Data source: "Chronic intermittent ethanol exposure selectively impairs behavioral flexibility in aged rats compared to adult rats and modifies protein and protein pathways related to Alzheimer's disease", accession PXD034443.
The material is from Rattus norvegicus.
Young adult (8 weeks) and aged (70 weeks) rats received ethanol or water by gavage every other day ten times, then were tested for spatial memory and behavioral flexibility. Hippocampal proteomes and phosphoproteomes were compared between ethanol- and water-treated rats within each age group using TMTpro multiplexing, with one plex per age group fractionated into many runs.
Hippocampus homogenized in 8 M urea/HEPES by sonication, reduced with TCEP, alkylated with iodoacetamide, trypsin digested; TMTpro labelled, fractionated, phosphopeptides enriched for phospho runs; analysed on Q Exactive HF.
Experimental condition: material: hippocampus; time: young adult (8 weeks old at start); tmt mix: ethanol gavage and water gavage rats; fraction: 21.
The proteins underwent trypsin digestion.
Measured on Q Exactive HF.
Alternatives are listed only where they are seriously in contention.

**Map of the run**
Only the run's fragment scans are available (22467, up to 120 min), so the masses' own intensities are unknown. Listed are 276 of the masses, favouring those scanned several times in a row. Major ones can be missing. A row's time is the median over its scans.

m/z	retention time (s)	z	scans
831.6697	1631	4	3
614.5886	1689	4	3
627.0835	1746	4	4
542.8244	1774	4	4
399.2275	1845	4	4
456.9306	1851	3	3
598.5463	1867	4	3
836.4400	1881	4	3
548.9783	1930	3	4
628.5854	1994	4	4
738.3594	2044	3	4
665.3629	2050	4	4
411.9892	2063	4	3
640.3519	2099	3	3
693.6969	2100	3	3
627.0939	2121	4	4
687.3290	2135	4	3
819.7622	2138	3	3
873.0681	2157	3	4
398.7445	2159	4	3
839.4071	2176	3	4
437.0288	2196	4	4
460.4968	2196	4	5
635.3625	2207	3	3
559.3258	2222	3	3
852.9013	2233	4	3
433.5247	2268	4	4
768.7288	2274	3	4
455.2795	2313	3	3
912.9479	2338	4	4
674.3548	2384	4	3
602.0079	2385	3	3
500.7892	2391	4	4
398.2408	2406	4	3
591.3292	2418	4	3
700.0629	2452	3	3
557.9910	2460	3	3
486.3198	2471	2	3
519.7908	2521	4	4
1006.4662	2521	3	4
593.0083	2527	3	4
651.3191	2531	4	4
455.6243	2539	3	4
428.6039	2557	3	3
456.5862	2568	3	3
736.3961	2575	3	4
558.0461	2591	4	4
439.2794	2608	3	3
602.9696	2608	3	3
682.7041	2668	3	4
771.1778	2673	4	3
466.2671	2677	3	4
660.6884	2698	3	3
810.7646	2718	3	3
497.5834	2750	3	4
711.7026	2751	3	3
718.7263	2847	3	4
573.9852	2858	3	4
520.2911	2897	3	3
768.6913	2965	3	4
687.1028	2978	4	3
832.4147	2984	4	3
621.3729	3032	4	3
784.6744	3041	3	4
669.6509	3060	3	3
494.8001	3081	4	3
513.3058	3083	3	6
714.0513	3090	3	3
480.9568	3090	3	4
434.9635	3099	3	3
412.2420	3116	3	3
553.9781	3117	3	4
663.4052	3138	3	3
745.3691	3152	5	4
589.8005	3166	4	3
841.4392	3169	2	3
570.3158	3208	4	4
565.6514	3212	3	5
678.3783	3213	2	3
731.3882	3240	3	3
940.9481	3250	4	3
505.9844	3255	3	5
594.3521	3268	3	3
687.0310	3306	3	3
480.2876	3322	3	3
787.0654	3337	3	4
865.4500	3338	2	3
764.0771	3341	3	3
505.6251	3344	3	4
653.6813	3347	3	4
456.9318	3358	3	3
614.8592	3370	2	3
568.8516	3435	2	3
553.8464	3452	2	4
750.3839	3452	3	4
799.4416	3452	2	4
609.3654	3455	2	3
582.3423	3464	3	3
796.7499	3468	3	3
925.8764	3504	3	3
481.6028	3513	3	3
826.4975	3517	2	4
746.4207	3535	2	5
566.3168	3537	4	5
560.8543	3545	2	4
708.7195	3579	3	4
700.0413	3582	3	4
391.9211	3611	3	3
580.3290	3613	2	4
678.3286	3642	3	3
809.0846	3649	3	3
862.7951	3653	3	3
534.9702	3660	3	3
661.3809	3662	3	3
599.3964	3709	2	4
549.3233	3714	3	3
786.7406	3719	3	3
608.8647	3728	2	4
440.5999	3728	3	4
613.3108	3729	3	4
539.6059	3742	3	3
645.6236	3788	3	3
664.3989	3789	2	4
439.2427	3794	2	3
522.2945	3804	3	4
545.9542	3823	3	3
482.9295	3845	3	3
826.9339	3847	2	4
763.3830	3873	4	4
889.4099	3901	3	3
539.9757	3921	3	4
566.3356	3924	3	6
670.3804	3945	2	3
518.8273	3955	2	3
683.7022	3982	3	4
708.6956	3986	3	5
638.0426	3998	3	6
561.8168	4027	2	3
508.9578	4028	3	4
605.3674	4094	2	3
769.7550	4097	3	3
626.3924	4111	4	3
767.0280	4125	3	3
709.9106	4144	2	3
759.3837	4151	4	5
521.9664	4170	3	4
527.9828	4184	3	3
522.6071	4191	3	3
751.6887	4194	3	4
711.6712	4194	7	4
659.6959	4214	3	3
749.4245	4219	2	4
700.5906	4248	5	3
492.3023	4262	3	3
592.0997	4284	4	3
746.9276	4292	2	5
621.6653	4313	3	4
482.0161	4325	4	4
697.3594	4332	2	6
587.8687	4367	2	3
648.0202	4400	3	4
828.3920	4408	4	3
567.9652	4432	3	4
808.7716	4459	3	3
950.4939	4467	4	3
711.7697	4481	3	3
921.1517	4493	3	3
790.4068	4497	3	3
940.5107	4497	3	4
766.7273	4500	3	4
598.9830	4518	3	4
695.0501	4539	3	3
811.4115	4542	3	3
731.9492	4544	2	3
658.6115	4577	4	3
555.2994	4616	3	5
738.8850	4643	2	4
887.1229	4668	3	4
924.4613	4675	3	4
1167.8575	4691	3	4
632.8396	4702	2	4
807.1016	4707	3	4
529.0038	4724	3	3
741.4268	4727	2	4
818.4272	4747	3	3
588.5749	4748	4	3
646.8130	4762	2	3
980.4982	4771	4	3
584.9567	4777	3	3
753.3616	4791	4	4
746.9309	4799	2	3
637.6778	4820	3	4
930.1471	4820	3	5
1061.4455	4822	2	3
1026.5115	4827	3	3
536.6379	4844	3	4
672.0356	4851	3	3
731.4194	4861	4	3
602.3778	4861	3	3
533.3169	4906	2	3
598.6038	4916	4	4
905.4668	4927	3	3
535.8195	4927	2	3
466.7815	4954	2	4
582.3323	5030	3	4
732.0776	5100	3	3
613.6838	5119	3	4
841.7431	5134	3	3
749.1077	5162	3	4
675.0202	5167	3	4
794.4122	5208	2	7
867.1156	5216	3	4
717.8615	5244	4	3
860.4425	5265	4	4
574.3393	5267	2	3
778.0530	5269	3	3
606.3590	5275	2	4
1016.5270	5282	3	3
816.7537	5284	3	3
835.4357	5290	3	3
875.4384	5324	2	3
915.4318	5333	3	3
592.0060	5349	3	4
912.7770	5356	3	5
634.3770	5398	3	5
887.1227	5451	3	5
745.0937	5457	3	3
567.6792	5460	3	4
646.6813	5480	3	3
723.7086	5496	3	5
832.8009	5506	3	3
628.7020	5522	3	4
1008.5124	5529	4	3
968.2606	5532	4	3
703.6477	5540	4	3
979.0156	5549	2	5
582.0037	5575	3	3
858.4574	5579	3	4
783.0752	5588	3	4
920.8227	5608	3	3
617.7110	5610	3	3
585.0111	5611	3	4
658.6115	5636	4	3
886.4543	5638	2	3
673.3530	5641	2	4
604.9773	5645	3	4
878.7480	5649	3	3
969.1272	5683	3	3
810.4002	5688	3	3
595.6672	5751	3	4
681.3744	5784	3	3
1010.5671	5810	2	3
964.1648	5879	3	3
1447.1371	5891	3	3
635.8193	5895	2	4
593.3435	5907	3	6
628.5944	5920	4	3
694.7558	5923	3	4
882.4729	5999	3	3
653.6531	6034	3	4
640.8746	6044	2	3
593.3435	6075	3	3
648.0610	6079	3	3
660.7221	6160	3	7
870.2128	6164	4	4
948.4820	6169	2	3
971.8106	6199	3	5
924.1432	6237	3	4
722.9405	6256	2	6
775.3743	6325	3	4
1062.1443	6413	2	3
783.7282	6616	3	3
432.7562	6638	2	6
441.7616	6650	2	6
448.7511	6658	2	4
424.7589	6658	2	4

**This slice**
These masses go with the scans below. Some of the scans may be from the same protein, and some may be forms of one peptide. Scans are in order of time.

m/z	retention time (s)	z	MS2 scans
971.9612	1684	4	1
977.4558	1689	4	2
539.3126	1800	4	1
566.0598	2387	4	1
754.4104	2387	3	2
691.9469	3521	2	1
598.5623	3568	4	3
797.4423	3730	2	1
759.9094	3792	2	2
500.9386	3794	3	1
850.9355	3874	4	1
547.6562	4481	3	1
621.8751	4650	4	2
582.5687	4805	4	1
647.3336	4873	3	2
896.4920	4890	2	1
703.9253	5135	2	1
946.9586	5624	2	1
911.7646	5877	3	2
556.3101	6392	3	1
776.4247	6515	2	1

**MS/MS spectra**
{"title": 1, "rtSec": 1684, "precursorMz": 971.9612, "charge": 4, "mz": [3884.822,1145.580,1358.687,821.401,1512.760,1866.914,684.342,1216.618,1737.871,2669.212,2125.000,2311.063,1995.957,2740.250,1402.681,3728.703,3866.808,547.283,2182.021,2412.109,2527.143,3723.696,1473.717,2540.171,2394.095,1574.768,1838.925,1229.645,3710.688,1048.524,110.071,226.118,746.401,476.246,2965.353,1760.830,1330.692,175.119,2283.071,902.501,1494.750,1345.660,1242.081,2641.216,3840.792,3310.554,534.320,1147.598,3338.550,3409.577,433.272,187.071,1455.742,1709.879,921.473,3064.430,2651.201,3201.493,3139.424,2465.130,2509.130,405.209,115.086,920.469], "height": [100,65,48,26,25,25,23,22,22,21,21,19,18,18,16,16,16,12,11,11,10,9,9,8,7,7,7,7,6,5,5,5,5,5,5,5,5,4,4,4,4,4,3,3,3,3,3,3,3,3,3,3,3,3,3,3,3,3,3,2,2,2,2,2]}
What each peak is: [(175.119, "y1"), (405.209, "y3"), (476.246, "y4"), (547.283, "y5"), (684.342, "y6"), (821.401, "y7"), (920.469, "y8"), (1048.524, "y9"), (1145.580, "y10"), (1216.618, "y11"), (1345.660, "y12"), (1402.681, "y13"), (1473.717, "y14"), (1574.768, "y15"), (1760.830, "y17"), (2527.143, "y24"), (3139.424, "y29"), (433.272, "b1"), (534.320, "b2"), (746.401, "b4"), (902.501, "b5"), (1229.645, "b8"), (1358.687, "b9"), (1455.742, "b10"), (1512.760, "b11"), (1737.871, "b13"), (1866.914, "b14"), (1995.957, "b15"), (2125.000, "b16"), (2182.021, "b17"), (2311.063, "b18"), (2412.109, "b19"), (1242.081, "b20^2"), (2540.171, "b21"), (2669.212, "b22"), (2740.250, "b23"), (2965.353, "b25"), (3064.430, "b26"), (3201.493, "b27"), (3338.550, "b28"), (3409.577, "b29"), (3710.688, "b32"), (2509.130, "y24-H2O"), (1494.750, "b11-H2O"), (2394.095, "b19-H2O"), (2465.130, "b20-H2O"), (2651.201, "b22-H2O"), (1330.692, "a9"), (1709.879, "a13"), (1838.925, "a14"), (2283.071, "a18"), (2641.216, "a22"), (3310.554, "a28"), (3884.822, "precursor"), (187.071, "internal-EG"), (226.118, "internal-PQ"), (110.071, "immonium H")]
Potential peptides: {"[TMTpro]-QTPDRPTEEPGPQEEEGETAGEAPQVHHAATER": 0.99}
From: Spectrin beta chain (Sptb, A0A8I6AWM3)

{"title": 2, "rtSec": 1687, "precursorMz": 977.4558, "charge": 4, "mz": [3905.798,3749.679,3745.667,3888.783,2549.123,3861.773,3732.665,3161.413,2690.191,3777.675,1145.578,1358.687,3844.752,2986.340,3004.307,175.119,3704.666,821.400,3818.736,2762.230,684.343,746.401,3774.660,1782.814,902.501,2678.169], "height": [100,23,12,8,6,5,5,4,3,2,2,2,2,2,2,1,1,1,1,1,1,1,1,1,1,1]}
What each peak is: [(175.119, "y1"), (684.343, "y6"), (821.400, "y7"), (1145.578, "y10"), (1782.814, "y17"), (2549.123, "y24"), (2678.169, "y25"), (3161.413, "y29"), (746.401, "b4"), (902.501, "b5"), (1358.687, "b9"), (2762.230, "b23"), (3732.665, "b32")]
Potential peptides: {"[TMTpro]-QTPDRPTEEPGPQEEEGETAGEAPQVHHAATER, carrying a sodium ion in place of a proton (+21.982 Da) at an undetermined site": 0.40, "something else": 0.60}
From: Spectrin beta chain (Sptb, A0A8I6AWM3), if the peptide is right

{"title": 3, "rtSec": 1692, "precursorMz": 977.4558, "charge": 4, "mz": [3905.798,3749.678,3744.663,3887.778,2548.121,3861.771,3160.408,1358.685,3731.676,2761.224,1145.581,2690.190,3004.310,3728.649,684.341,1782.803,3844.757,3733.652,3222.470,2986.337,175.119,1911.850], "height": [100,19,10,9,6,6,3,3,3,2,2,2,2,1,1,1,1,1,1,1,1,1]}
What each peak is: [(175.119, "y1"), (684.341, "y6"), (1145.581, "y10"), (1782.803, "y17"), (1911.850, "y18"), (1358.685, "b9")]
Potential peptides: {"[TMTpro]-QTPDRPTEEPGPQEEEGETAGEAPQVHHAATER with a sodium ion in place of a proton (+21.982 Da); the site is not settled": 0.40, "something else": 0.60}
From: Spectrin beta chain (Sptb, A0A8I6AWM3), if the peptide is right

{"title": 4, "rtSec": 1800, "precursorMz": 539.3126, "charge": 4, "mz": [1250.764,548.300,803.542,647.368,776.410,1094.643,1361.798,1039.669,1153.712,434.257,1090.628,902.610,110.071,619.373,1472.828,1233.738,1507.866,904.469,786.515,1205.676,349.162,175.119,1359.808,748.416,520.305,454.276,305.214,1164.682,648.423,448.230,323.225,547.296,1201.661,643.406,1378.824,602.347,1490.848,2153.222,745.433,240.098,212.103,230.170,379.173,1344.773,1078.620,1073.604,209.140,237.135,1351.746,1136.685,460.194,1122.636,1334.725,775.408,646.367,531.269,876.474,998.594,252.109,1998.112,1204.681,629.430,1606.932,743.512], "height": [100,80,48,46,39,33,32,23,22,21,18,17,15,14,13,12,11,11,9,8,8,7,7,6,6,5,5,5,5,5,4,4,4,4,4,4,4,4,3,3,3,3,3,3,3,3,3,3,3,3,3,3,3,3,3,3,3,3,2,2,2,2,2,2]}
What each peak is: [(175.119, "y1"), (803.542, "y4"), (902.610, "y5"), (1039.669, "y6"), (1153.712, "y7"), (1250.764, "y8"), (1378.824, "y9"), (1507.866, "y10"), (1606.932, "y11"), (434.257, "b1"), (548.300, "b2"), (647.368, "b3"), (776.410, "b4"), (904.469, "b5"), (786.515, "y4-NH3"), (1136.685, "y7-NH3"), (1233.738, "y8-NH3"), (1361.798, "y9-NH3"), (1490.848, "y10-NH3"), (745.433, "y10-H2O^2"), (531.269, "b2-NH3"), (520.305, "a2"), (619.373, "a3"), (748.416, "a4"), (876.474, "a5"), (209.140, "internal-HV-CO"), (212.103, "internal-PN"), (237.135, "internal-HV"), (252.109, "internal-NH"), (349.162, "internal-PNH"), (448.230, "internal-PNHV"), (629.430, "internal-PVK[TMTpro]"), (110.071, "immonium H"), (305.214, "cleaved tag")]
Potential peptides: {"[TMTpro]-ENVEQPNHVPVK[TMTpro]R": 0.99}
From: Phosphoinositide phospholipase C (Plcl2, F1M324)

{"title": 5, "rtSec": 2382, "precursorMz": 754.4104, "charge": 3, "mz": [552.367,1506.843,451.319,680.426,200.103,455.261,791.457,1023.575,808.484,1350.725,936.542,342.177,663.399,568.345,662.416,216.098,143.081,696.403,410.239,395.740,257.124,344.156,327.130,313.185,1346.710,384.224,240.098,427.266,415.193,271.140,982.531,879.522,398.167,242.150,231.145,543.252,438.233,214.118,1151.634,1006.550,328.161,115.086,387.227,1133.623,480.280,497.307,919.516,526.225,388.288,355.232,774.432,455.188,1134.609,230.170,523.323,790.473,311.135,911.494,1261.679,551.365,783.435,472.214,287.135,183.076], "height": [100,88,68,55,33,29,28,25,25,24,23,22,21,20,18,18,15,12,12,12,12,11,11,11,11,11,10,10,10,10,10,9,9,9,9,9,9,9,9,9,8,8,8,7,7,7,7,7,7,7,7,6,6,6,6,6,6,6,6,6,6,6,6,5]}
What each peak is: [(451.319, "y1"), (552.367, "y2"), (680.426, "y3"), (808.484, "y4"), (879.522, "y5"), (936.542, "y6"), (1023.575, "y7"), (1151.634, "y8"), (1350.725, "y10"), (143.081, "b2"), (214.118, "b3"), (342.177, "b4"), (455.261, "b5"), (568.345, "b6"), (696.403, "b7"), (783.435, "b8"), (911.494, "b9"), (982.531, "b10"), (662.416, "y3-H2O"), (663.399, "y3-NH3"), (790.473, "y4-H2O"), (791.457, "y4-NH3"), (395.740, "y4-H2O^2"), (919.516, "y6-NH3"), (1006.550, "y7-NH3"), (1133.623, "y8-H2O"), (1134.609, "y8-NH3"), (1261.679, "y9-H2O"), (438.233, "b5-NH3"), (115.086, "a2"), (427.266, "a5"), (200.103, "internal-AQ"), (216.098, "internal-QS"), (242.150, "internal-QL"), (257.124, "internal-QQ"), (271.140, "internal-AAQ"), (287.135, "internal-SQA"), (313.185, "internal-AQL"), (328.161, "internal-QAQ"), (344.156, "internal-QSQ"), (355.232, "internal-QLL"), (384.224, "internal-AAQL"), (415.193, "internal-QSQA")]
Potential peptides: {"AAAQLLQSQAQQSGAQQTK[TMTpro]": 0.99}
From: Septin-11 (Septin11, B3GNI6)

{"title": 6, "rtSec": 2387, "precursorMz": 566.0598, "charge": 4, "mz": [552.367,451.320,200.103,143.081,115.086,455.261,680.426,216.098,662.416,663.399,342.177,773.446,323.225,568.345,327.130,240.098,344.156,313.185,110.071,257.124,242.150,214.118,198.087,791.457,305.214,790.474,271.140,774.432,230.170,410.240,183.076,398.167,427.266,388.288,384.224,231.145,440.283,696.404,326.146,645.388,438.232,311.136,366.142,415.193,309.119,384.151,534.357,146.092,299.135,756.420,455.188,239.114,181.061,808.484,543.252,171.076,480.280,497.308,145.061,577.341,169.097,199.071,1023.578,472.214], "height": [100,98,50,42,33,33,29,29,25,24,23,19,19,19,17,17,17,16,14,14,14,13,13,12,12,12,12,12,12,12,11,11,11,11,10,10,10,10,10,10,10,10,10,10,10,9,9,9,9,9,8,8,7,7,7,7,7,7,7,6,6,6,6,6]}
Same neutral mass as scan 5, at another charge and at about the same time. Recurring here: that scan's b5, b6, b7, y1, y2, y3, y4 and y7.
What each peak is: [(451.320, "y1"), (552.367, "y2"), (680.426, "y3"), (808.484, "y4"), (1023.578, "y7"), (143.081, "b2"), (214.118, "b3"), (342.177, "b4"), (455.261, "b5"), (568.345, "b6"), (696.404, "b7"), (534.357, "y2-H2O"), (662.416, "y3-H2O"), (663.399, "y3-NH3"), (790.474, "y4-H2O"), (791.457, "y4-NH3"), (438.232, "b5-NH3"), (115.086, "a2"), (427.266, "a5"), (145.061, "internal-SG"), (198.087, "internal-QS-H2O"), (200.103, "internal-AQ"), (216.098, "internal-QS"), (242.150, "internal-QL"), (257.124, "internal-QQ"), (271.140, "internal-AAQ"), (313.185, "internal-AQL"), (326.146, "internal-QSQ-H2O"), (344.156, "internal-QSQ"), (384.224, "internal-AAQL"), (415.193, "internal-QSQA"), (305.214, "cleaved tag")]
Potential peptides: {"AAAQLLQSQAQQSGAQQTK[TMTpro]": 0.99}
From: Septin-11 (Septin11, B3GNI6)

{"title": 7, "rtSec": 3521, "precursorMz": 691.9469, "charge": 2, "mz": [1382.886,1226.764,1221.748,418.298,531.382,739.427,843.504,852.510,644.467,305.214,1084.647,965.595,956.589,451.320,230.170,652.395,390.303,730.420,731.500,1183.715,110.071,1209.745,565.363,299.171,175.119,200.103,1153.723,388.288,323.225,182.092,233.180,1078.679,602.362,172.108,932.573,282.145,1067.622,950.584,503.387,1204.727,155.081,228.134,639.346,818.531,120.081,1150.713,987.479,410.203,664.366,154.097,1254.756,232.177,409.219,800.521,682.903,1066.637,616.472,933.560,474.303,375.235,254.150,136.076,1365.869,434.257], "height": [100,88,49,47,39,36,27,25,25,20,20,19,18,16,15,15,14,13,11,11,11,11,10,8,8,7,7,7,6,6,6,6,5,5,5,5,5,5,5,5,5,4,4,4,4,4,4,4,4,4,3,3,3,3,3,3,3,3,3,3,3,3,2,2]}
What each peak is: [(451.320, "y1"), (565.363, "y2"), (652.395, "y3"), (739.427, "y4"), (852.510, "y5"), (965.595, "y6"), (418.298, "b1"), (531.382, "b2"), (644.467, "b3"), (731.500, "b4"), (818.531, "b5"), (932.573, "b6"), (800.521, "b5-H2O"), (390.303, "a1"), (503.387, "a2"), (616.472, "a3"), (1382.886, "precursor"), (305.214, "cleaved tag")]
Potential peptides: {"[TMTpro]-LIISSNK[TMTpro]": 0.50, "[TMTpro]-LILSSNK[TMTpro]": 0.50}
I/L variants: identical fragment masses.
From: Leucine rich repeat containing 40 (Lrrc40, A0A8I6GL58) (or a close relative)

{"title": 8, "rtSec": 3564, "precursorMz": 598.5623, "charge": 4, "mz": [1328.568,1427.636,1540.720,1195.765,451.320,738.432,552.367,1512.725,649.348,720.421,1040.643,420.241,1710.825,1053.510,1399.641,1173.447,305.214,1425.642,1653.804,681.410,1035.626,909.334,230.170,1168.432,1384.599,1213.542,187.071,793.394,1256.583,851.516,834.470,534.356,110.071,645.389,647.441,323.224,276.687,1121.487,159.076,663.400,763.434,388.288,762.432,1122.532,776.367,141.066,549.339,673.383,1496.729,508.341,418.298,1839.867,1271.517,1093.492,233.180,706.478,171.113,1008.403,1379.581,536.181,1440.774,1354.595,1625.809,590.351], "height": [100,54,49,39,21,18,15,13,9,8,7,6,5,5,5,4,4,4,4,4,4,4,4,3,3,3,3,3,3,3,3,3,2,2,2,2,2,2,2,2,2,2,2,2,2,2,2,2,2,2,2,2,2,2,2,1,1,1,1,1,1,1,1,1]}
What each peak is: [(451.320, "y1"), (552.367, "y2"), (276.687, "y2^2"), (681.410, "y3"), (738.432, "y4"), (851.516, "y5"), (420.241, "b1"), (793.394, "b4"), (1053.510, "b6"), (1213.542, "b7"), (1328.568, "b8"), (1427.636, "b9"), (1540.720, "b10"), (1653.804, "b11"), (1710.825, "b12"), (1839.867, "b13"), (534.356, "y2-H2O"), (663.400, "y3-H2O"), (720.421, "y4-H2O"), (776.367, "b4-NH3"), (1399.641, "a9"), (1512.725, "a10"), (1625.809, "a11"), (159.076, "internal-GE-CO"), (171.113, "internal-IG"), (187.071, "internal-GE"), (536.181, "internal-PYC[Carbamidomethyl]D"), (305.214, "cleaved tag")]
Potential peptides: {"[TMTpro]-N[Deamidated]GC[Carbamidomethyl]RPYC[Carbamidomethyl]DVLIGETK[TMTpro]": 0.99}
From: Auxilin (Dnajc6, A0A8I6AMT9)

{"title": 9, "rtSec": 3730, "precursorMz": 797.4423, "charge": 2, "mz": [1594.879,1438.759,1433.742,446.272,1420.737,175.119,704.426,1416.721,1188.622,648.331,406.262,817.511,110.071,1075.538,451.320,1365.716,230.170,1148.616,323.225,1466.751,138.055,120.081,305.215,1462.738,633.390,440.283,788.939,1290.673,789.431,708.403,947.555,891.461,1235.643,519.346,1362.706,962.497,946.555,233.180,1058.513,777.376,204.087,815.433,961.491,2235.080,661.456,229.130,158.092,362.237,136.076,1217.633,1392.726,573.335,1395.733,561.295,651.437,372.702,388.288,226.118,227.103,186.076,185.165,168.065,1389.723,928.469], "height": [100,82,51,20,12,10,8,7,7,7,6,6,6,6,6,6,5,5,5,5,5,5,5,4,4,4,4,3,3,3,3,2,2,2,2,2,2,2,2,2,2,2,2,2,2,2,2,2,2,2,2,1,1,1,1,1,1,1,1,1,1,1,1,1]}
What each peak is: [(175.119, "y1"), (446.272, "y4"), (561.295, "y5"), (648.331, "y6"), (777.376, "y7"), (961.491, "y9"), (1075.538, "y10"), (1188.622, "y11"), (406.262, "b1"), (519.346, "b2"), (633.390, "b3"), (704.426, "b4"), (817.511, "b5"), (946.555, "b6"), (1148.616, "b8"), (1235.643, "b9"), (158.092, "y1-NH3"), (229.130, "y2-NH3"), (1058.513, "y10-NH3"), (1217.633, "b9-H2O"), (305.215, "cleaved tag")]
Potential peptides: {"[TMTpro]-TLNALESDSLAR": 0.99}
From: AP2-associated protein kinase 1 (Aak1, A0A8I6A6D5)

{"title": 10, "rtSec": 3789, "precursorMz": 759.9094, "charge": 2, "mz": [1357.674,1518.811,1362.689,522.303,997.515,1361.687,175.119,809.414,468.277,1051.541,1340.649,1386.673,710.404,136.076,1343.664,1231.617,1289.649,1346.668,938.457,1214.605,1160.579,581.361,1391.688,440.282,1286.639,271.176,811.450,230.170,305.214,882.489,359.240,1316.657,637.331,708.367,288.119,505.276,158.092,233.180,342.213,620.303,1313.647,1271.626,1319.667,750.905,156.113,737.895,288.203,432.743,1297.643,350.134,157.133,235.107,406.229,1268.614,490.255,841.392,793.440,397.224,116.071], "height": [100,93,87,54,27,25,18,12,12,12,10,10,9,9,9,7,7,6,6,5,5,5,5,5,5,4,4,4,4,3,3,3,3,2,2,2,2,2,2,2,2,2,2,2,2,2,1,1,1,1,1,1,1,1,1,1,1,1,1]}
What each peak is: [(175.119, "y1"), (288.203, "y2"), (359.240, "y3"), (522.303, "y4"), (637.331, "y5"), (708.367, "y6"), (809.414, "y7"), (938.457, "y8"), (1051.541, "y9"), (468.277, "b1"), (581.361, "b2"), (710.404, "b3"), (811.450, "b4"), (882.489, "b5"), (997.515, "b6"), (1160.579, "b7"), (1231.617, "b8"), (158.092, "y1-NH3"), (271.176, "y2-NH3"), (342.213, "y3-NH3"), (505.276, "y4-NH3"), (620.303, "y5-NH3"), (793.440, "b4-H2O"), (440.282, "a1"), (750.905, "precursor-H2O^2"), (1518.811, "precursor"), (288.119, "internal-TAD"), (350.134, "internal-ADY"), (136.076, "immonium Y"), (305.214, "cleaved tag")]
Potential peptides: {"[TMTpro]-YLETADYAIR": 0.99}
From: AP-2 complex subunit alpha (Ap2a1, A0A8I6A4J2)

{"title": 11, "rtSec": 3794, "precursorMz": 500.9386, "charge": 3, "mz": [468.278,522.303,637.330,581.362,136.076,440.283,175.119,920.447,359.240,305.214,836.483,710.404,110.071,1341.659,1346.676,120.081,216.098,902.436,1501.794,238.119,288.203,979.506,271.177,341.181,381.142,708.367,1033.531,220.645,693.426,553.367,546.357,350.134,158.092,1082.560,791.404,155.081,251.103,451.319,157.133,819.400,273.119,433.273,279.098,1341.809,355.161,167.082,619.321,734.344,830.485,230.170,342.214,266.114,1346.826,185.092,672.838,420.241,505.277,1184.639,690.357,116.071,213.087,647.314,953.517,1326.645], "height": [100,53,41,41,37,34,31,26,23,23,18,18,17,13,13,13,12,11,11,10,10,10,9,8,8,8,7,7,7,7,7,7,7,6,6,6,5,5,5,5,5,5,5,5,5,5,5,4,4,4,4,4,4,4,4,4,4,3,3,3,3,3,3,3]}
Compared with scan 10, the neutral mass is about 18.01 Da lighter. Shared peaks include that scan's b2, b3, y1, y2, y3, y4, y5 and y6. Shifted by that mass: scan 10's b6 to 979.506, y7 to 791.404, y8 to 920.447, y9 to 1033.531.
What each peak is: [(175.119, "y1"), (288.203, "y2"), (359.240, "y3"), (522.303, "y4"), (637.330, "y5"), (708.367, "y6"), (791.404, "y7"), (920.447, "y8"), (1033.531, "y9"), (468.278, "b1"), (581.362, "b2"), (710.404, "b3"), (979.506, "b6"), (158.092, "y1-NH3"), (271.177, "y2-NH3"), (342.214, "y3-NH3"), (505.277, "y4-NH3"), (619.321, "y5-H2O"), (690.357, "y6-H2O"), (902.436, "y8-H2O"), (440.283, "a1"), (553.367, "a2"), (155.081, "internal-T[Dehydrated]A"), (185.092, "internal-ET[Dehydrated]-CO"), (213.087, "internal-ET[Dehydrated]"), (251.103, "internal-DY-CO"), (279.098, "internal-DY"), (350.134, "internal-ADY"), (136.076, "immonium Y"), (305.214, "cleaved tag")]
Potential peptides: {"[TMTpro]-YLET[Dehydrated]ADYAIR": 0.90}
From: AP-2 complex subunit alpha (Ap2a1, A0A8I6A4J2)

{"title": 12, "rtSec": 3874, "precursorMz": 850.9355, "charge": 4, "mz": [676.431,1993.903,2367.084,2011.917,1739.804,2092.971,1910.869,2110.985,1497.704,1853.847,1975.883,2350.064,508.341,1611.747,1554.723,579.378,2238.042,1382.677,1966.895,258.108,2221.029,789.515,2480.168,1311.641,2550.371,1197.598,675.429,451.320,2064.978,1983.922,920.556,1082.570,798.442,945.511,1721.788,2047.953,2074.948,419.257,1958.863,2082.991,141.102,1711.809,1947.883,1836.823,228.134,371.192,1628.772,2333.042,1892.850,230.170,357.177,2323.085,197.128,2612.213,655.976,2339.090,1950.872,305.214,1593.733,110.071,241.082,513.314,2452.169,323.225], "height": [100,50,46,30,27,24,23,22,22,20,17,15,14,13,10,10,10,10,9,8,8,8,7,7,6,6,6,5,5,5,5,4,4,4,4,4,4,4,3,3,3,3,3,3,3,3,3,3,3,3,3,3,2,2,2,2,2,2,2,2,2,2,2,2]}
What each peak is: [(451.320, "y1"), (508.341, "y2"), (579.378, "y3"), (676.431, "y4"), (789.515, "y5"), (920.556, "y6"), (419.257, "b2"), (798.442, "b6"), (945.511, "b7"), (1082.570, "b8"), (1197.598, "b9"), (1311.641, "b10"), (1382.677, "b11"), (1497.704, "b12"), (1554.723, "b13"), (1611.747, "b14"), (1739.804, "b15"), (1853.847, "b16"), (1910.869, "b17"), (2011.917, "b18"), (2110.985, "b19"), (2612.213, "b23"), (1593.733, "b14-H2O"), (1721.788, "b15-H2O"), (1836.823, "b16-NH3"), (1892.850, "b17-H2O"), (1993.903, "b18-H2O"), (2092.971, "b19-H2O"), (2221.029, "b20-H2O"), (2350.064, "b21-H2O"), (1711.809, "a15"), (1983.922, "a18"), (2082.991, "a19"), (228.134, "internal-VQ"), (258.108, "internal-QE"), (357.177, "internal-VQE"), (371.192, "internal-QEI"), (110.071, "immonium H"), (305.214, "cleaved tag")]
Potential peptides: {"[TMTpro]-GGPPGQFHDNAN[Deamidated]GGQNGTVQEIMIPAGK[TMTpro]": 0.98}
From: Far upstream element-binding protein 2 (Khsrp, Q99PF5)

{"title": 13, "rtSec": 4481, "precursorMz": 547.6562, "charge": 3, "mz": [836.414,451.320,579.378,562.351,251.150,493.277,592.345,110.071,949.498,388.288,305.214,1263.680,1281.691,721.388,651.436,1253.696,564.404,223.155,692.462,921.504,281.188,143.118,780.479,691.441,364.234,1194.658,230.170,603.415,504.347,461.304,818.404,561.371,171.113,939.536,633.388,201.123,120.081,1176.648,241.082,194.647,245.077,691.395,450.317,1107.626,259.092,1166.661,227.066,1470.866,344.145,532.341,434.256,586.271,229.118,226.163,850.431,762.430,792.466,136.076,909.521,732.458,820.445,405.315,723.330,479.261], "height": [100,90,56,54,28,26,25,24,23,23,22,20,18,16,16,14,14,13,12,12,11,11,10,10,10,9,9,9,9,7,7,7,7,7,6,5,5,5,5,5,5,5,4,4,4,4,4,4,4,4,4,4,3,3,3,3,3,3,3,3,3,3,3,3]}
What each peak is: [(451.320, "y1"), (226.163, "y1^2"), (579.378, "y2"), (692.462, "y3"), (251.150, "b2"), (364.234, "b3"), (493.277, "b4"), (592.345, "b5"), (721.388, "b6"), (836.414, "b7"), (949.498, "b8"), (561.371, "y2-H2O"), (562.351, "y2-NH3"), (818.404, "b7-H2O"), (223.155, "a2"), (921.504, "a8"), (201.123, "internal-EV-CO"), (227.066, "internal-ED-H2O"), (229.118, "internal-EV"), (245.077, "internal-ED"), (344.145, "internal-VED"), (110.071, "immonium H"), (305.214, "cleaved tag")]
Potential peptides: {"HLLEVEDLLQK[TMTpro]": 0.99}
From: Spectrin beta chain (Sptb, A0A8I6AWM3)

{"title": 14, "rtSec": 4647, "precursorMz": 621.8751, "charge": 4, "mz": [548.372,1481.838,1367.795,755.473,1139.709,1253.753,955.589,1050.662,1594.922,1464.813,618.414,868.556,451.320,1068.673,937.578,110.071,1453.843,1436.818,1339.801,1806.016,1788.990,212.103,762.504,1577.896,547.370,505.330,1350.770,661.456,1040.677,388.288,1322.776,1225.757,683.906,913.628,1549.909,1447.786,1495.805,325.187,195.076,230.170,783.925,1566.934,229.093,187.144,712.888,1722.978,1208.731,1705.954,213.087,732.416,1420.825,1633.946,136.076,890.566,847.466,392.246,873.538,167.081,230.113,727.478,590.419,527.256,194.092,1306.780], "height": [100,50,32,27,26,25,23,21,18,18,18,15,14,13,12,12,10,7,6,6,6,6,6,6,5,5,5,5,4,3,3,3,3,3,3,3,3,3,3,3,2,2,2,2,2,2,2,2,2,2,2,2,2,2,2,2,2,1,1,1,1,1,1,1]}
What each peak is: [(451.320, "y1"), (548.372, "y2"), (661.456, "y3"), (762.504, "y4"), (890.566, "y5"), (392.246, "b1"), (505.330, "b2"), (618.414, "b3"), (755.473, "b4"), (868.556, "b5"), (955.589, "b6"), (1068.673, "b7"), (1139.709, "b8"), (1253.753, "b9"), (1367.795, "b10"), (1481.838, "b11"), (1594.922, "b12"), (1722.978, "b13"), (873.538, "y5-NH3"), (937.578, "b6-H2O"), (1050.662, "b7-H2O"), (1350.770, "b10-NH3"), (1464.813, "b11-NH3"), (732.416, "b11-H2O^2"), (1577.896, "b12-NH3"), (1705.954, "b13-NH3"), (1806.016, "b14-H2O"), (590.419, "a3"), (727.478, "a4"), (1040.677, "a7"), (1225.757, "a9"), (1339.801, "a10"), (1453.843, "a11"), (1566.934, "a12"), (212.103, "internal-QT-H2O"), (229.093, "internal-NN"), (230.113, "internal-QT"), (110.071, "immonium H")]
Potential peptides: {"[TMTpro]-SLIHLSLANNNLQTLPK[TMTpro]": 0.99}
From: Leucine-rich glioma-inactivated protein 1 (Lgi1, Q8K4Y5)

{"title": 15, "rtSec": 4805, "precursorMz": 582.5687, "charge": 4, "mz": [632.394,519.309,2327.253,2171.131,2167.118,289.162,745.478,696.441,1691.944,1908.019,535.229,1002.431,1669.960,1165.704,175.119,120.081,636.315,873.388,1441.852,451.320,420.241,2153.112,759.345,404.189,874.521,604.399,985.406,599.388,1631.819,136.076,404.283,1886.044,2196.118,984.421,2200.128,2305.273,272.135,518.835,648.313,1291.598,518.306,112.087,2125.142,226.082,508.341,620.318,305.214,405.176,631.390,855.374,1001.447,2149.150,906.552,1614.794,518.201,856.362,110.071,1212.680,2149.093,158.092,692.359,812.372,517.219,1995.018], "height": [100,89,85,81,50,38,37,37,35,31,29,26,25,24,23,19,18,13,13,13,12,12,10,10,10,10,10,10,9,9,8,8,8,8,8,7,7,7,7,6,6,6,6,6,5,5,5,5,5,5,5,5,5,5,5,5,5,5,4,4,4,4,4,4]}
What each peak is: [(175.119, "y1"), (599.388, "y5"), (696.441, "y6"), (518.835, "y9^2"), (1165.704, "y10"), (1441.852, "y12"), (1691.944, "y14"), (1908.019, "y16"), (420.241, "b1"), (636.315, "b3"), (1291.598, "b8"), (1631.819, "b11"), (158.092, "y1-NH3"), (906.552, "y8-NH3"), (631.390, "y11-NH3^2"), (1614.794, "b11-NH3"), (2327.253, "precursor"), (112.087, "immonium R-NH3"), (136.076, "immonium Y"), (305.214, "cleaved tag")]
Potential peptides: {"[TMTpro]-DTDVEYLEIARPPLTLR with a sodium ion in place of a proton (+21.982 Da); the site is not settled": 0.90}
From: Leucine-rich glioma-inactivated protein 1 (Lgi1, Q8K4Y5)

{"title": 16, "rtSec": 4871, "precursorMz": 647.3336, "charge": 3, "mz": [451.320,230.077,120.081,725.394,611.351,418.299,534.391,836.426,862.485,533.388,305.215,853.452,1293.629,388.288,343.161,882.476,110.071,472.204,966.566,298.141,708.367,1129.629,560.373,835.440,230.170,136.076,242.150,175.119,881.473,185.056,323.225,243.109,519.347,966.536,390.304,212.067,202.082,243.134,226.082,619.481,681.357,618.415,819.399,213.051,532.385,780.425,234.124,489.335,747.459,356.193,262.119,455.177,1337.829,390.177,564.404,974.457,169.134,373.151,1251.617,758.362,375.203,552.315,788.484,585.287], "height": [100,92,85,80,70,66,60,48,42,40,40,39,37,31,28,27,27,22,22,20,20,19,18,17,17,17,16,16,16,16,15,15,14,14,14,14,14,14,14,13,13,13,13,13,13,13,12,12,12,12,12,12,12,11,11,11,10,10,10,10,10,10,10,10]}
What each peak is: [(451.320, "y1"), (611.351, "y2"), (725.394, "y3"), (853.452, "y4"), (966.536, "y5"), (230.077, "b2"), (343.161, "b3"), (472.204, "b4"), (585.287, "b5"), (974.457, "b8"), (708.367, "y3-NH3"), (835.440, "y4-H2O"), (836.426, "y4-NH3"), (212.067, "b2-H2O"), (213.051, "b2-NH3"), (455.177, "b4-NH3"), (202.082, "a2"), (234.124, "internal-NF-CO"), (242.150, "internal-LQ"), (243.109, "internal-QN"), (243.134, "internal-LE"), (262.119, "internal-NF"), (356.193, "internal-LQN"), (375.203, "internal-NFL"), (390.177, "internal-QNF"), (120.081, "immonium F"), (305.215, "cleaved tag")]
Potential peptides: {"DNLELQNFLQNC[Carbamidomethyl]K[TMTpro]": 0.99}
From: Spectrin beta chain (Sptb, A0A8I6AWM3)

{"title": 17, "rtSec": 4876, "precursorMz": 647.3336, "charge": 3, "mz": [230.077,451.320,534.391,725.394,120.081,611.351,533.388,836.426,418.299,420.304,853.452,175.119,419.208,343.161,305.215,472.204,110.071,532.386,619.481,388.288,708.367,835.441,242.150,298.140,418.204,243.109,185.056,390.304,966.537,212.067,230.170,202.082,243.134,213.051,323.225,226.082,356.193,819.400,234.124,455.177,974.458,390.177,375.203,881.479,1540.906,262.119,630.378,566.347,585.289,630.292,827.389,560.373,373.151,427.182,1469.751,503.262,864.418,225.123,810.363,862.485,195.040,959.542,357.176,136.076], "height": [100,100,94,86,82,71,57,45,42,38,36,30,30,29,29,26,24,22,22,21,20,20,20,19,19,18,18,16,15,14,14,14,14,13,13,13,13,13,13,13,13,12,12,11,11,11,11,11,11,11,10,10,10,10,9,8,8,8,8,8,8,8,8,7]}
The same precursor as scan 16 and at about the same time. Recurring here: scan 16's b4, b5, b8, y1, y2, y3, y4 and y5.
What each peak is: [(451.320, "y1"), (611.351, "y2"), (725.394, "y3"), (853.452, "y4"), (966.537, "y5"), (230.077, "b2"), (343.161, "b3"), (472.204, "b4"), (585.289, "b5"), (827.389, "b7"), (974.458, "b8"), (708.367, "y3-NH3"), (835.441, "y4-H2O"), (836.426, "y4-NH3"), (212.067, "b2-H2O"), (213.051, "b2-NH3"), (455.177, "b4-NH3"), (810.363, "b7-NH3"), (202.082, "a2"), (225.123, "internal-LE-H2O"), (234.124, "internal-NF-CO"), (242.150, "internal-LQ"), (243.109, "internal-QN"), (243.134, "internal-LE"), (262.119, "internal-NF"), (356.193, "internal-LQN"), (357.176, "internal-NLE"), (375.203, "internal-NFL"), (390.177, "internal-QNF"), (503.262, "internal-LQNF"), (120.081, "immonium F"), (305.215, "cleaved tag")]
Potential peptides: {"DNLELQNFLQNC[Carbamidomethyl]K[TMTpro]": 0.99}
From: Spectrin beta chain (Sptb, A0A8I6AWM3)

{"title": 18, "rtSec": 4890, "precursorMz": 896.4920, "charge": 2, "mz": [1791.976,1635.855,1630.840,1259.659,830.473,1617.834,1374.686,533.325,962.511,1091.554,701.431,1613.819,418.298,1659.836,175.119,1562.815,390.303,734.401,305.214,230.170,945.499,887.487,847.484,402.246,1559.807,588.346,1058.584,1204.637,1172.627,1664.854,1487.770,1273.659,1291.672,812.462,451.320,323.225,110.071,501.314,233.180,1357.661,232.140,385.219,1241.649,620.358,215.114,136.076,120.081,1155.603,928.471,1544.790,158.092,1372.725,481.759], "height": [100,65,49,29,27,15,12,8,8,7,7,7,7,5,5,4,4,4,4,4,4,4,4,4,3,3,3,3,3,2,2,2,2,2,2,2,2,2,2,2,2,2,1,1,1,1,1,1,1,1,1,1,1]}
What each peak is: [(175.119, "y1"), (232.140, "y2"), (402.246, "y4"), (501.314, "y5"), (588.346, "y6"), (701.431, "y7"), (830.473, "y8"), (945.499, "y9"), (1058.584, "y10"), (1172.627, "y11"), (1259.659, "y12"), (1374.686, "y13"), (418.298, "b1"), (533.325, "b2"), (620.358, "b3"), (734.401, "b4"), (847.484, "b5"), (962.511, "b6"), (1091.554, "b7"), (1204.637, "b8"), (1291.672, "b9"), (158.092, "y1-NH3"), (215.114, "y2-NH3"), (385.219, "y4-NH3"), (812.462, "y8-H2O"), (928.471, "y9-NH3"), (1155.603, "y11-NH3"), (1241.649, "y12-H2O"), (1357.661, "y13-NH3"), (1273.659, "b9-H2O"), (1372.725, "b10-H2O"), (390.303, "a1"), (887.487, "precursor-H2O^2"), (1791.976, "precursor"), (305.214, "cleaved tag")]
Potential peptides: {"[TMTpro]-IDSNLDELSVGLGR": 0.99}
From: Synaptosomal-associated protein 29 (Snap29, Q9Z2P6)

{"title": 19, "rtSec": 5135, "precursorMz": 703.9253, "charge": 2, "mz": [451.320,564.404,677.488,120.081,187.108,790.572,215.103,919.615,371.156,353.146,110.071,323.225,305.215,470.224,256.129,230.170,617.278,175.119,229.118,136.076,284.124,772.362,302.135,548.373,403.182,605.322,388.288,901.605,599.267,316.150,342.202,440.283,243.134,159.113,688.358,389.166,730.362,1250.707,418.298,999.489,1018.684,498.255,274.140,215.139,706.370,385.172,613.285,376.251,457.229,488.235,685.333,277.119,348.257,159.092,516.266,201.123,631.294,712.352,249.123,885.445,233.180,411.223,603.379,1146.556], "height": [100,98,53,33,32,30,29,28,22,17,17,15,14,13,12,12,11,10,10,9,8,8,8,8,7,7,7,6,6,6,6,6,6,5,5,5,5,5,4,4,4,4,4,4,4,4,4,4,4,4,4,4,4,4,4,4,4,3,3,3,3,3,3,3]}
What each peak is: [(451.320, "y1"), (564.404, "y2"), (677.488, "y3"), (790.572, "y4"), (919.615, "y5"), (1018.684, "y6"), (215.103, "b2"), (302.135, "b3"), (389.166, "b4"), (488.235, "b5"), (617.278, "b6"), (730.362, "b7"), (901.605, "y5-H2O"), (284.124, "b3-H2O"), (371.156, "b4-H2O"), (470.224, "b5-H2O"), (599.267, "b6-H2O"), (712.352, "b7-H2O"), (187.108, "a2"), (274.140, "a3"), (201.123, "internal-VE-CO"), (215.139, "internal-EL-CO"), (229.118, "internal-VE"), (243.134, "internal-EL"), (316.150, "internal-SVE"), (342.202, "internal-VEL"), (403.182, "internal-SSVE"), (305.215, "cleaved tag")]
Potential peptides: {"DVSSVELLLK[TMTpro]": 0.99}
From: Spectrin beta chain (Sptb, A0A8I6AWM3)

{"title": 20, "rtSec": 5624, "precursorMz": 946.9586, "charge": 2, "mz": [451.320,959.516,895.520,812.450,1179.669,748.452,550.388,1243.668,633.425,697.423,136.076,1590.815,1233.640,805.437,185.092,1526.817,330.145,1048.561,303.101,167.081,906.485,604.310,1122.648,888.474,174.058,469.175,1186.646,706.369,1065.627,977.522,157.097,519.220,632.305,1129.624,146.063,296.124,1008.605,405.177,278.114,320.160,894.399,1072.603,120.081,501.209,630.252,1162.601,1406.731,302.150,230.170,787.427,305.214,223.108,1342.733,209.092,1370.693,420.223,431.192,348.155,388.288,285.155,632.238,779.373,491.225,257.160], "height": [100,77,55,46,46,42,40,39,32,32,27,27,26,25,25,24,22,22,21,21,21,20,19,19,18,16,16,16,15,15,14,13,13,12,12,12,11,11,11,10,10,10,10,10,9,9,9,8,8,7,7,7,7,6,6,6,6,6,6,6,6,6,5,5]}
What each peak is: [(451.320, "y1"), (550.388, "y2"), (697.423, "y3"), (812.450, "y4"), (959.516, "y5"), (1072.603, "y6"), (1129.624, "y7"), (1186.646, "y8"), (1243.668, "y9"), (1406.731, "y10"), (1590.815, "y12"), (174.058, "b1"), (303.101, "b2"), (633.425, "y3-CH4SO"), (748.452, "y4-CH4SO"), (895.520, "y5-CH4SO"), (1008.605, "y6-CH4SO"), (1065.627, "y7-CH4SO"), (1122.648, "y8-CH4SO"), (1179.669, "y9-CH4SO"), (1342.733, "y10-CH4SO"), (1526.817, "y12-CH4SO"), (469.175, "b4-H2O"), (632.238, "b5-H2O"), (146.063, "a1"), (157.097, "internal-PS-CO"), (167.081, "internal-PS-H2O"), (185.092, "internal-PS"), (278.114, "internal-YGG"), (285.155, "internal-GGGL"), (330.145, "internal-PSY-H2O"), (348.155, "internal-PSY"), (405.177, "internal-PSYG"), (519.220, "internal-PSYGGG"), (120.081, "immonium F"), (136.076, "immonium Y"), (305.214, "cleaved tag")]
Potential peptides: {"[Acetyl]-MEPSYGGGLFDM[Oxidation]VK[TMTpro]": 0.99}
From: Auxilin (Dnajc6, A0A8I6AMT9)

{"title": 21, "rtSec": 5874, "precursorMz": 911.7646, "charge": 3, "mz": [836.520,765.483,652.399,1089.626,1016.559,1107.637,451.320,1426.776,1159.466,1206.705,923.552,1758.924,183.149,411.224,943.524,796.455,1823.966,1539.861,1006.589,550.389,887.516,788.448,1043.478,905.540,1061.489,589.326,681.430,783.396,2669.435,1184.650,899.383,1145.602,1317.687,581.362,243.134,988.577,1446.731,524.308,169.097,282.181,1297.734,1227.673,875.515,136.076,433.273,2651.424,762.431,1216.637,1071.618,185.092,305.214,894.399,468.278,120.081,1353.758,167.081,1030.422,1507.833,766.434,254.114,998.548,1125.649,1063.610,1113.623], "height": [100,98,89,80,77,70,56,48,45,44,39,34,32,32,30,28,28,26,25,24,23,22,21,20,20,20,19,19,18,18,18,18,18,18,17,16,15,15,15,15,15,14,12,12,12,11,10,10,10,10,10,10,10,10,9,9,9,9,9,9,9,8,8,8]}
What each peak is: [(451.320, "y1"), (550.389, "y2"), (681.430, "y3"), (796.455, "y4"), (943.524, "y5"), (1113.623, "y7"), (1227.673, "y9"), (433.273, "b2"), (899.383, "b6"), (1030.422, "b7"), (1159.466, "b8"), (589.326, "b4-H3PO4"), (1061.489, "b8-H3PO4"), (120.081, "immonium F"), (136.076, "immonium Y"), (305.214, "cleaved tag")]
Potential peptides: {"[TMTpro]-GASS[Phospho]PDMEPSYGGGLFDMVK[TMTpro]": 0.80, "[TMTpro]-GAS[Phospho]SPDMEPSYGGGLFDMVK[TMTpro]": 0.15}
The site of the modification is ambiguous.
From: Auxilin (Dnajc6, A0A8I6AMT9)

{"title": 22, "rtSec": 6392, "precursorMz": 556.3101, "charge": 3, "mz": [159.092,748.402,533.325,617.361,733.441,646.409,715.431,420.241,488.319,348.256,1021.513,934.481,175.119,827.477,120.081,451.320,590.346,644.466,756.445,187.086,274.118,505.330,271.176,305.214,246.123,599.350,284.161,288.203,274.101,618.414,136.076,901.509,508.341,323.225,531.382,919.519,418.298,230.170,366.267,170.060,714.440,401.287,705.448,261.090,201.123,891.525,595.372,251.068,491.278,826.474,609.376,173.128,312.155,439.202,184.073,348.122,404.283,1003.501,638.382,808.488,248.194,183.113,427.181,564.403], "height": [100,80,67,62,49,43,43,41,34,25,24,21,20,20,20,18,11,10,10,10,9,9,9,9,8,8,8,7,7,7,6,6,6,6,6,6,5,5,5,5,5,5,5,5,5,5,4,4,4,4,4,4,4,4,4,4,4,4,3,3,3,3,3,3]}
What each peak is: [(175.119, "y1"), (288.203, "y2"), (401.287, "y3"), (488.319, "y4"), (617.361, "y5"), (748.402, "y6"), (934.481, "y7"), (1021.513, "y8"), (420.241, "b1"), (533.325, "b2"), (646.409, "b3"), (733.441, "b4"), (919.519, "b5"), (271.176, "y2-NH3"), (599.350, "y5-H2O"), (1003.501, "y8-H2O"), (715.431, "b4-H2O"), (901.509, "b5-H2O"), (505.330, "a2"), (618.414, "a3"), (705.448, "a4"), (891.525, "a5"), (173.128, "internal-LS-CO"), (183.113, "internal-LS-H2O"), (201.123, "internal-LS"), (246.123, "internal-SW-CO"), (261.090, "internal-ME"), (274.118, "internal-SW"), (348.122, "internal-MES"), (159.092, "immonium W"), (305.214, "cleaved tag")]
Potential peptides: {"[TMTpro]-DLLSWMESIIR": 0.99}
From: Spectrin beta chain (Sptb, A0A8I6AWM3)

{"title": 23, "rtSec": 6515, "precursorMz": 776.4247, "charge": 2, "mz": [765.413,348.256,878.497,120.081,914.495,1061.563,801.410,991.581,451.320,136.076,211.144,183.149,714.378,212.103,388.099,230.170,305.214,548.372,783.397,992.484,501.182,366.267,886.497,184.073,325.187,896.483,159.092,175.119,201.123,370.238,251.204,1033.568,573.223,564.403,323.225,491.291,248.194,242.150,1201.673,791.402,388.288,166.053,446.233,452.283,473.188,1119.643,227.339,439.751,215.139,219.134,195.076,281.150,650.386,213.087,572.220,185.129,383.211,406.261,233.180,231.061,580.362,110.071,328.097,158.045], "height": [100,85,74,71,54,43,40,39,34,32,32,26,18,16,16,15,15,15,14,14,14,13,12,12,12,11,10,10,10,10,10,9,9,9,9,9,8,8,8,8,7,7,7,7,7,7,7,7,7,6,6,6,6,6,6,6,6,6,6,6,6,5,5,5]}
What each peak is: [(281.150, "y2"), (491.291, "y4"), (452.283, "b1"), (714.378, "b3"), (801.410, "b4"), (914.495, "b5"), (1061.563, "b6"), (783.397, "b4-H2O"), (896.483, "b5-H2O"), (886.497, "a5"), (1033.568, "a6"), (120.081, "immonium F"), (136.076, "immonium Y"), (305.214, "cleaved tag")]
Potential peptides: {"[TMTpro]-FFDSLFPLVY": 0.99}
From: Glypican 5 (Gpc5, A0ABK0LRH5)

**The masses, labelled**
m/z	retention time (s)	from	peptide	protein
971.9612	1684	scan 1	[TMTpro]-QTPDRPTEEPGPQEEEGETAGEAPQVHHAATER	Sptb
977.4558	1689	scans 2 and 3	[TMTpro]-QTPDRPTEEPGPQEEEGETAGEAPQVHHAATER and a sodium ion in place of a proton (+21.982 Da), position not fixed by the fragments (only a guess)	Sptb, if the peptide is right
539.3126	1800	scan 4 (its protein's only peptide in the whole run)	[TMTpro]-ENVEQPNHVPVK[TMTpro]R	Plcl2 (rests on one peptide)
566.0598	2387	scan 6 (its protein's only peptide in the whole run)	AAAQLLQSQAQQSGAQQTK[TMTpro]	Septin11 (rests on one peptide)
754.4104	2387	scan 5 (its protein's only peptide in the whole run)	AAAQLLQSQAQQSGAQQTK[TMTpro]	Septin11 (rests on one peptide)
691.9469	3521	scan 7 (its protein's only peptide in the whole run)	[TMTpro]-LIISSNK[TMTpro] (I or L uncertain)	Lrrc40 (or a close relative) (rests on one peptide)
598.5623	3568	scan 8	[TMTpro]-N[Deamidated]GC[Carbamidomethyl]RPYC[Carbamidomethyl]DVLIGETK[TMTpro]	Dnajc6
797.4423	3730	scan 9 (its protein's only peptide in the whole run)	[TMTpro]-TLNALESDSLAR	Aak1 (rests on one peptide)
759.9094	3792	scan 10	[TMTpro]-YLETADYAIR	Ap2a1
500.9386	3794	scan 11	[TMTpro]-YLET[Dehydrated]ADYAIR	Ap2a1
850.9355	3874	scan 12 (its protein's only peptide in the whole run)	[TMTpro]-GGPPGQFHDNAN[Deamidated]GGQNGTVQEIMIPAGK[TMTpro]	Khsrp (rests on one peptide)
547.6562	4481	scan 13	HLLEVEDLLQK[TMTpro]	Sptb
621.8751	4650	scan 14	[TMTpro]-SLIHLSLANNNLQTLPK[TMTpro]	Lgi1
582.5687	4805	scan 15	[TMTpro]-DTDVEYLEIARPPLTLR with a sodium ion in place of a proton (+21.982 Da); the site is not settled	Lgi1
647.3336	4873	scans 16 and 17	DNLELQNFLQNC[Carbamidomethyl]K[TMTpro]	Sptb
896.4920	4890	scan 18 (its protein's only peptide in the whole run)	[TMTpro]-IDSNLDELSVGLGR	Snap29 (rests on one peptide)
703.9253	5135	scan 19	DVSSVELLLK[TMTpro]	Sptb
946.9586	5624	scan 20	[Acetyl]-MEPSYGGGLFDM[Oxidation]VK[TMTpro]	Dnajc6
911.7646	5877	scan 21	[TMTpro]-GASS[Phospho]PDMEPSYGGGLFDMVK[TMTpro] (site uncertain)	Dnajc6
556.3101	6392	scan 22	[TMTpro]-DLLSWMESIIR	Sptb
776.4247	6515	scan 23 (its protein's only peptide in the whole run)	[TMTpro]-FFDSLFPLVY	Gpc5 (rests on one peptide)

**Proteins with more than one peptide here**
- Scans 1, 13, 16, 17, 19 and 22: 5 peptides of Spectrin beta chain (Sptb, A0A8I6AWM3). These scans cover residues 559-569, 1272-1284, 1914-1924, 1934-1943 and 2080-2112 of its 2329 residues. Scans 2 and 3 may belong here too.
- Scans 8, 20 and 21: 3 peptides of Auxilin (Dnajc6, A0A8I6AMT9). These scans cover residues 63-82 and 304-318 of its 968 residues.
- Scans 14 and 15: 2 peptides of Leucine-rich glioma-inactivated protein 1 (Lgi1, Q8K4Y5). These scans cover residues 140-156 and 379-395 of its 557 residues.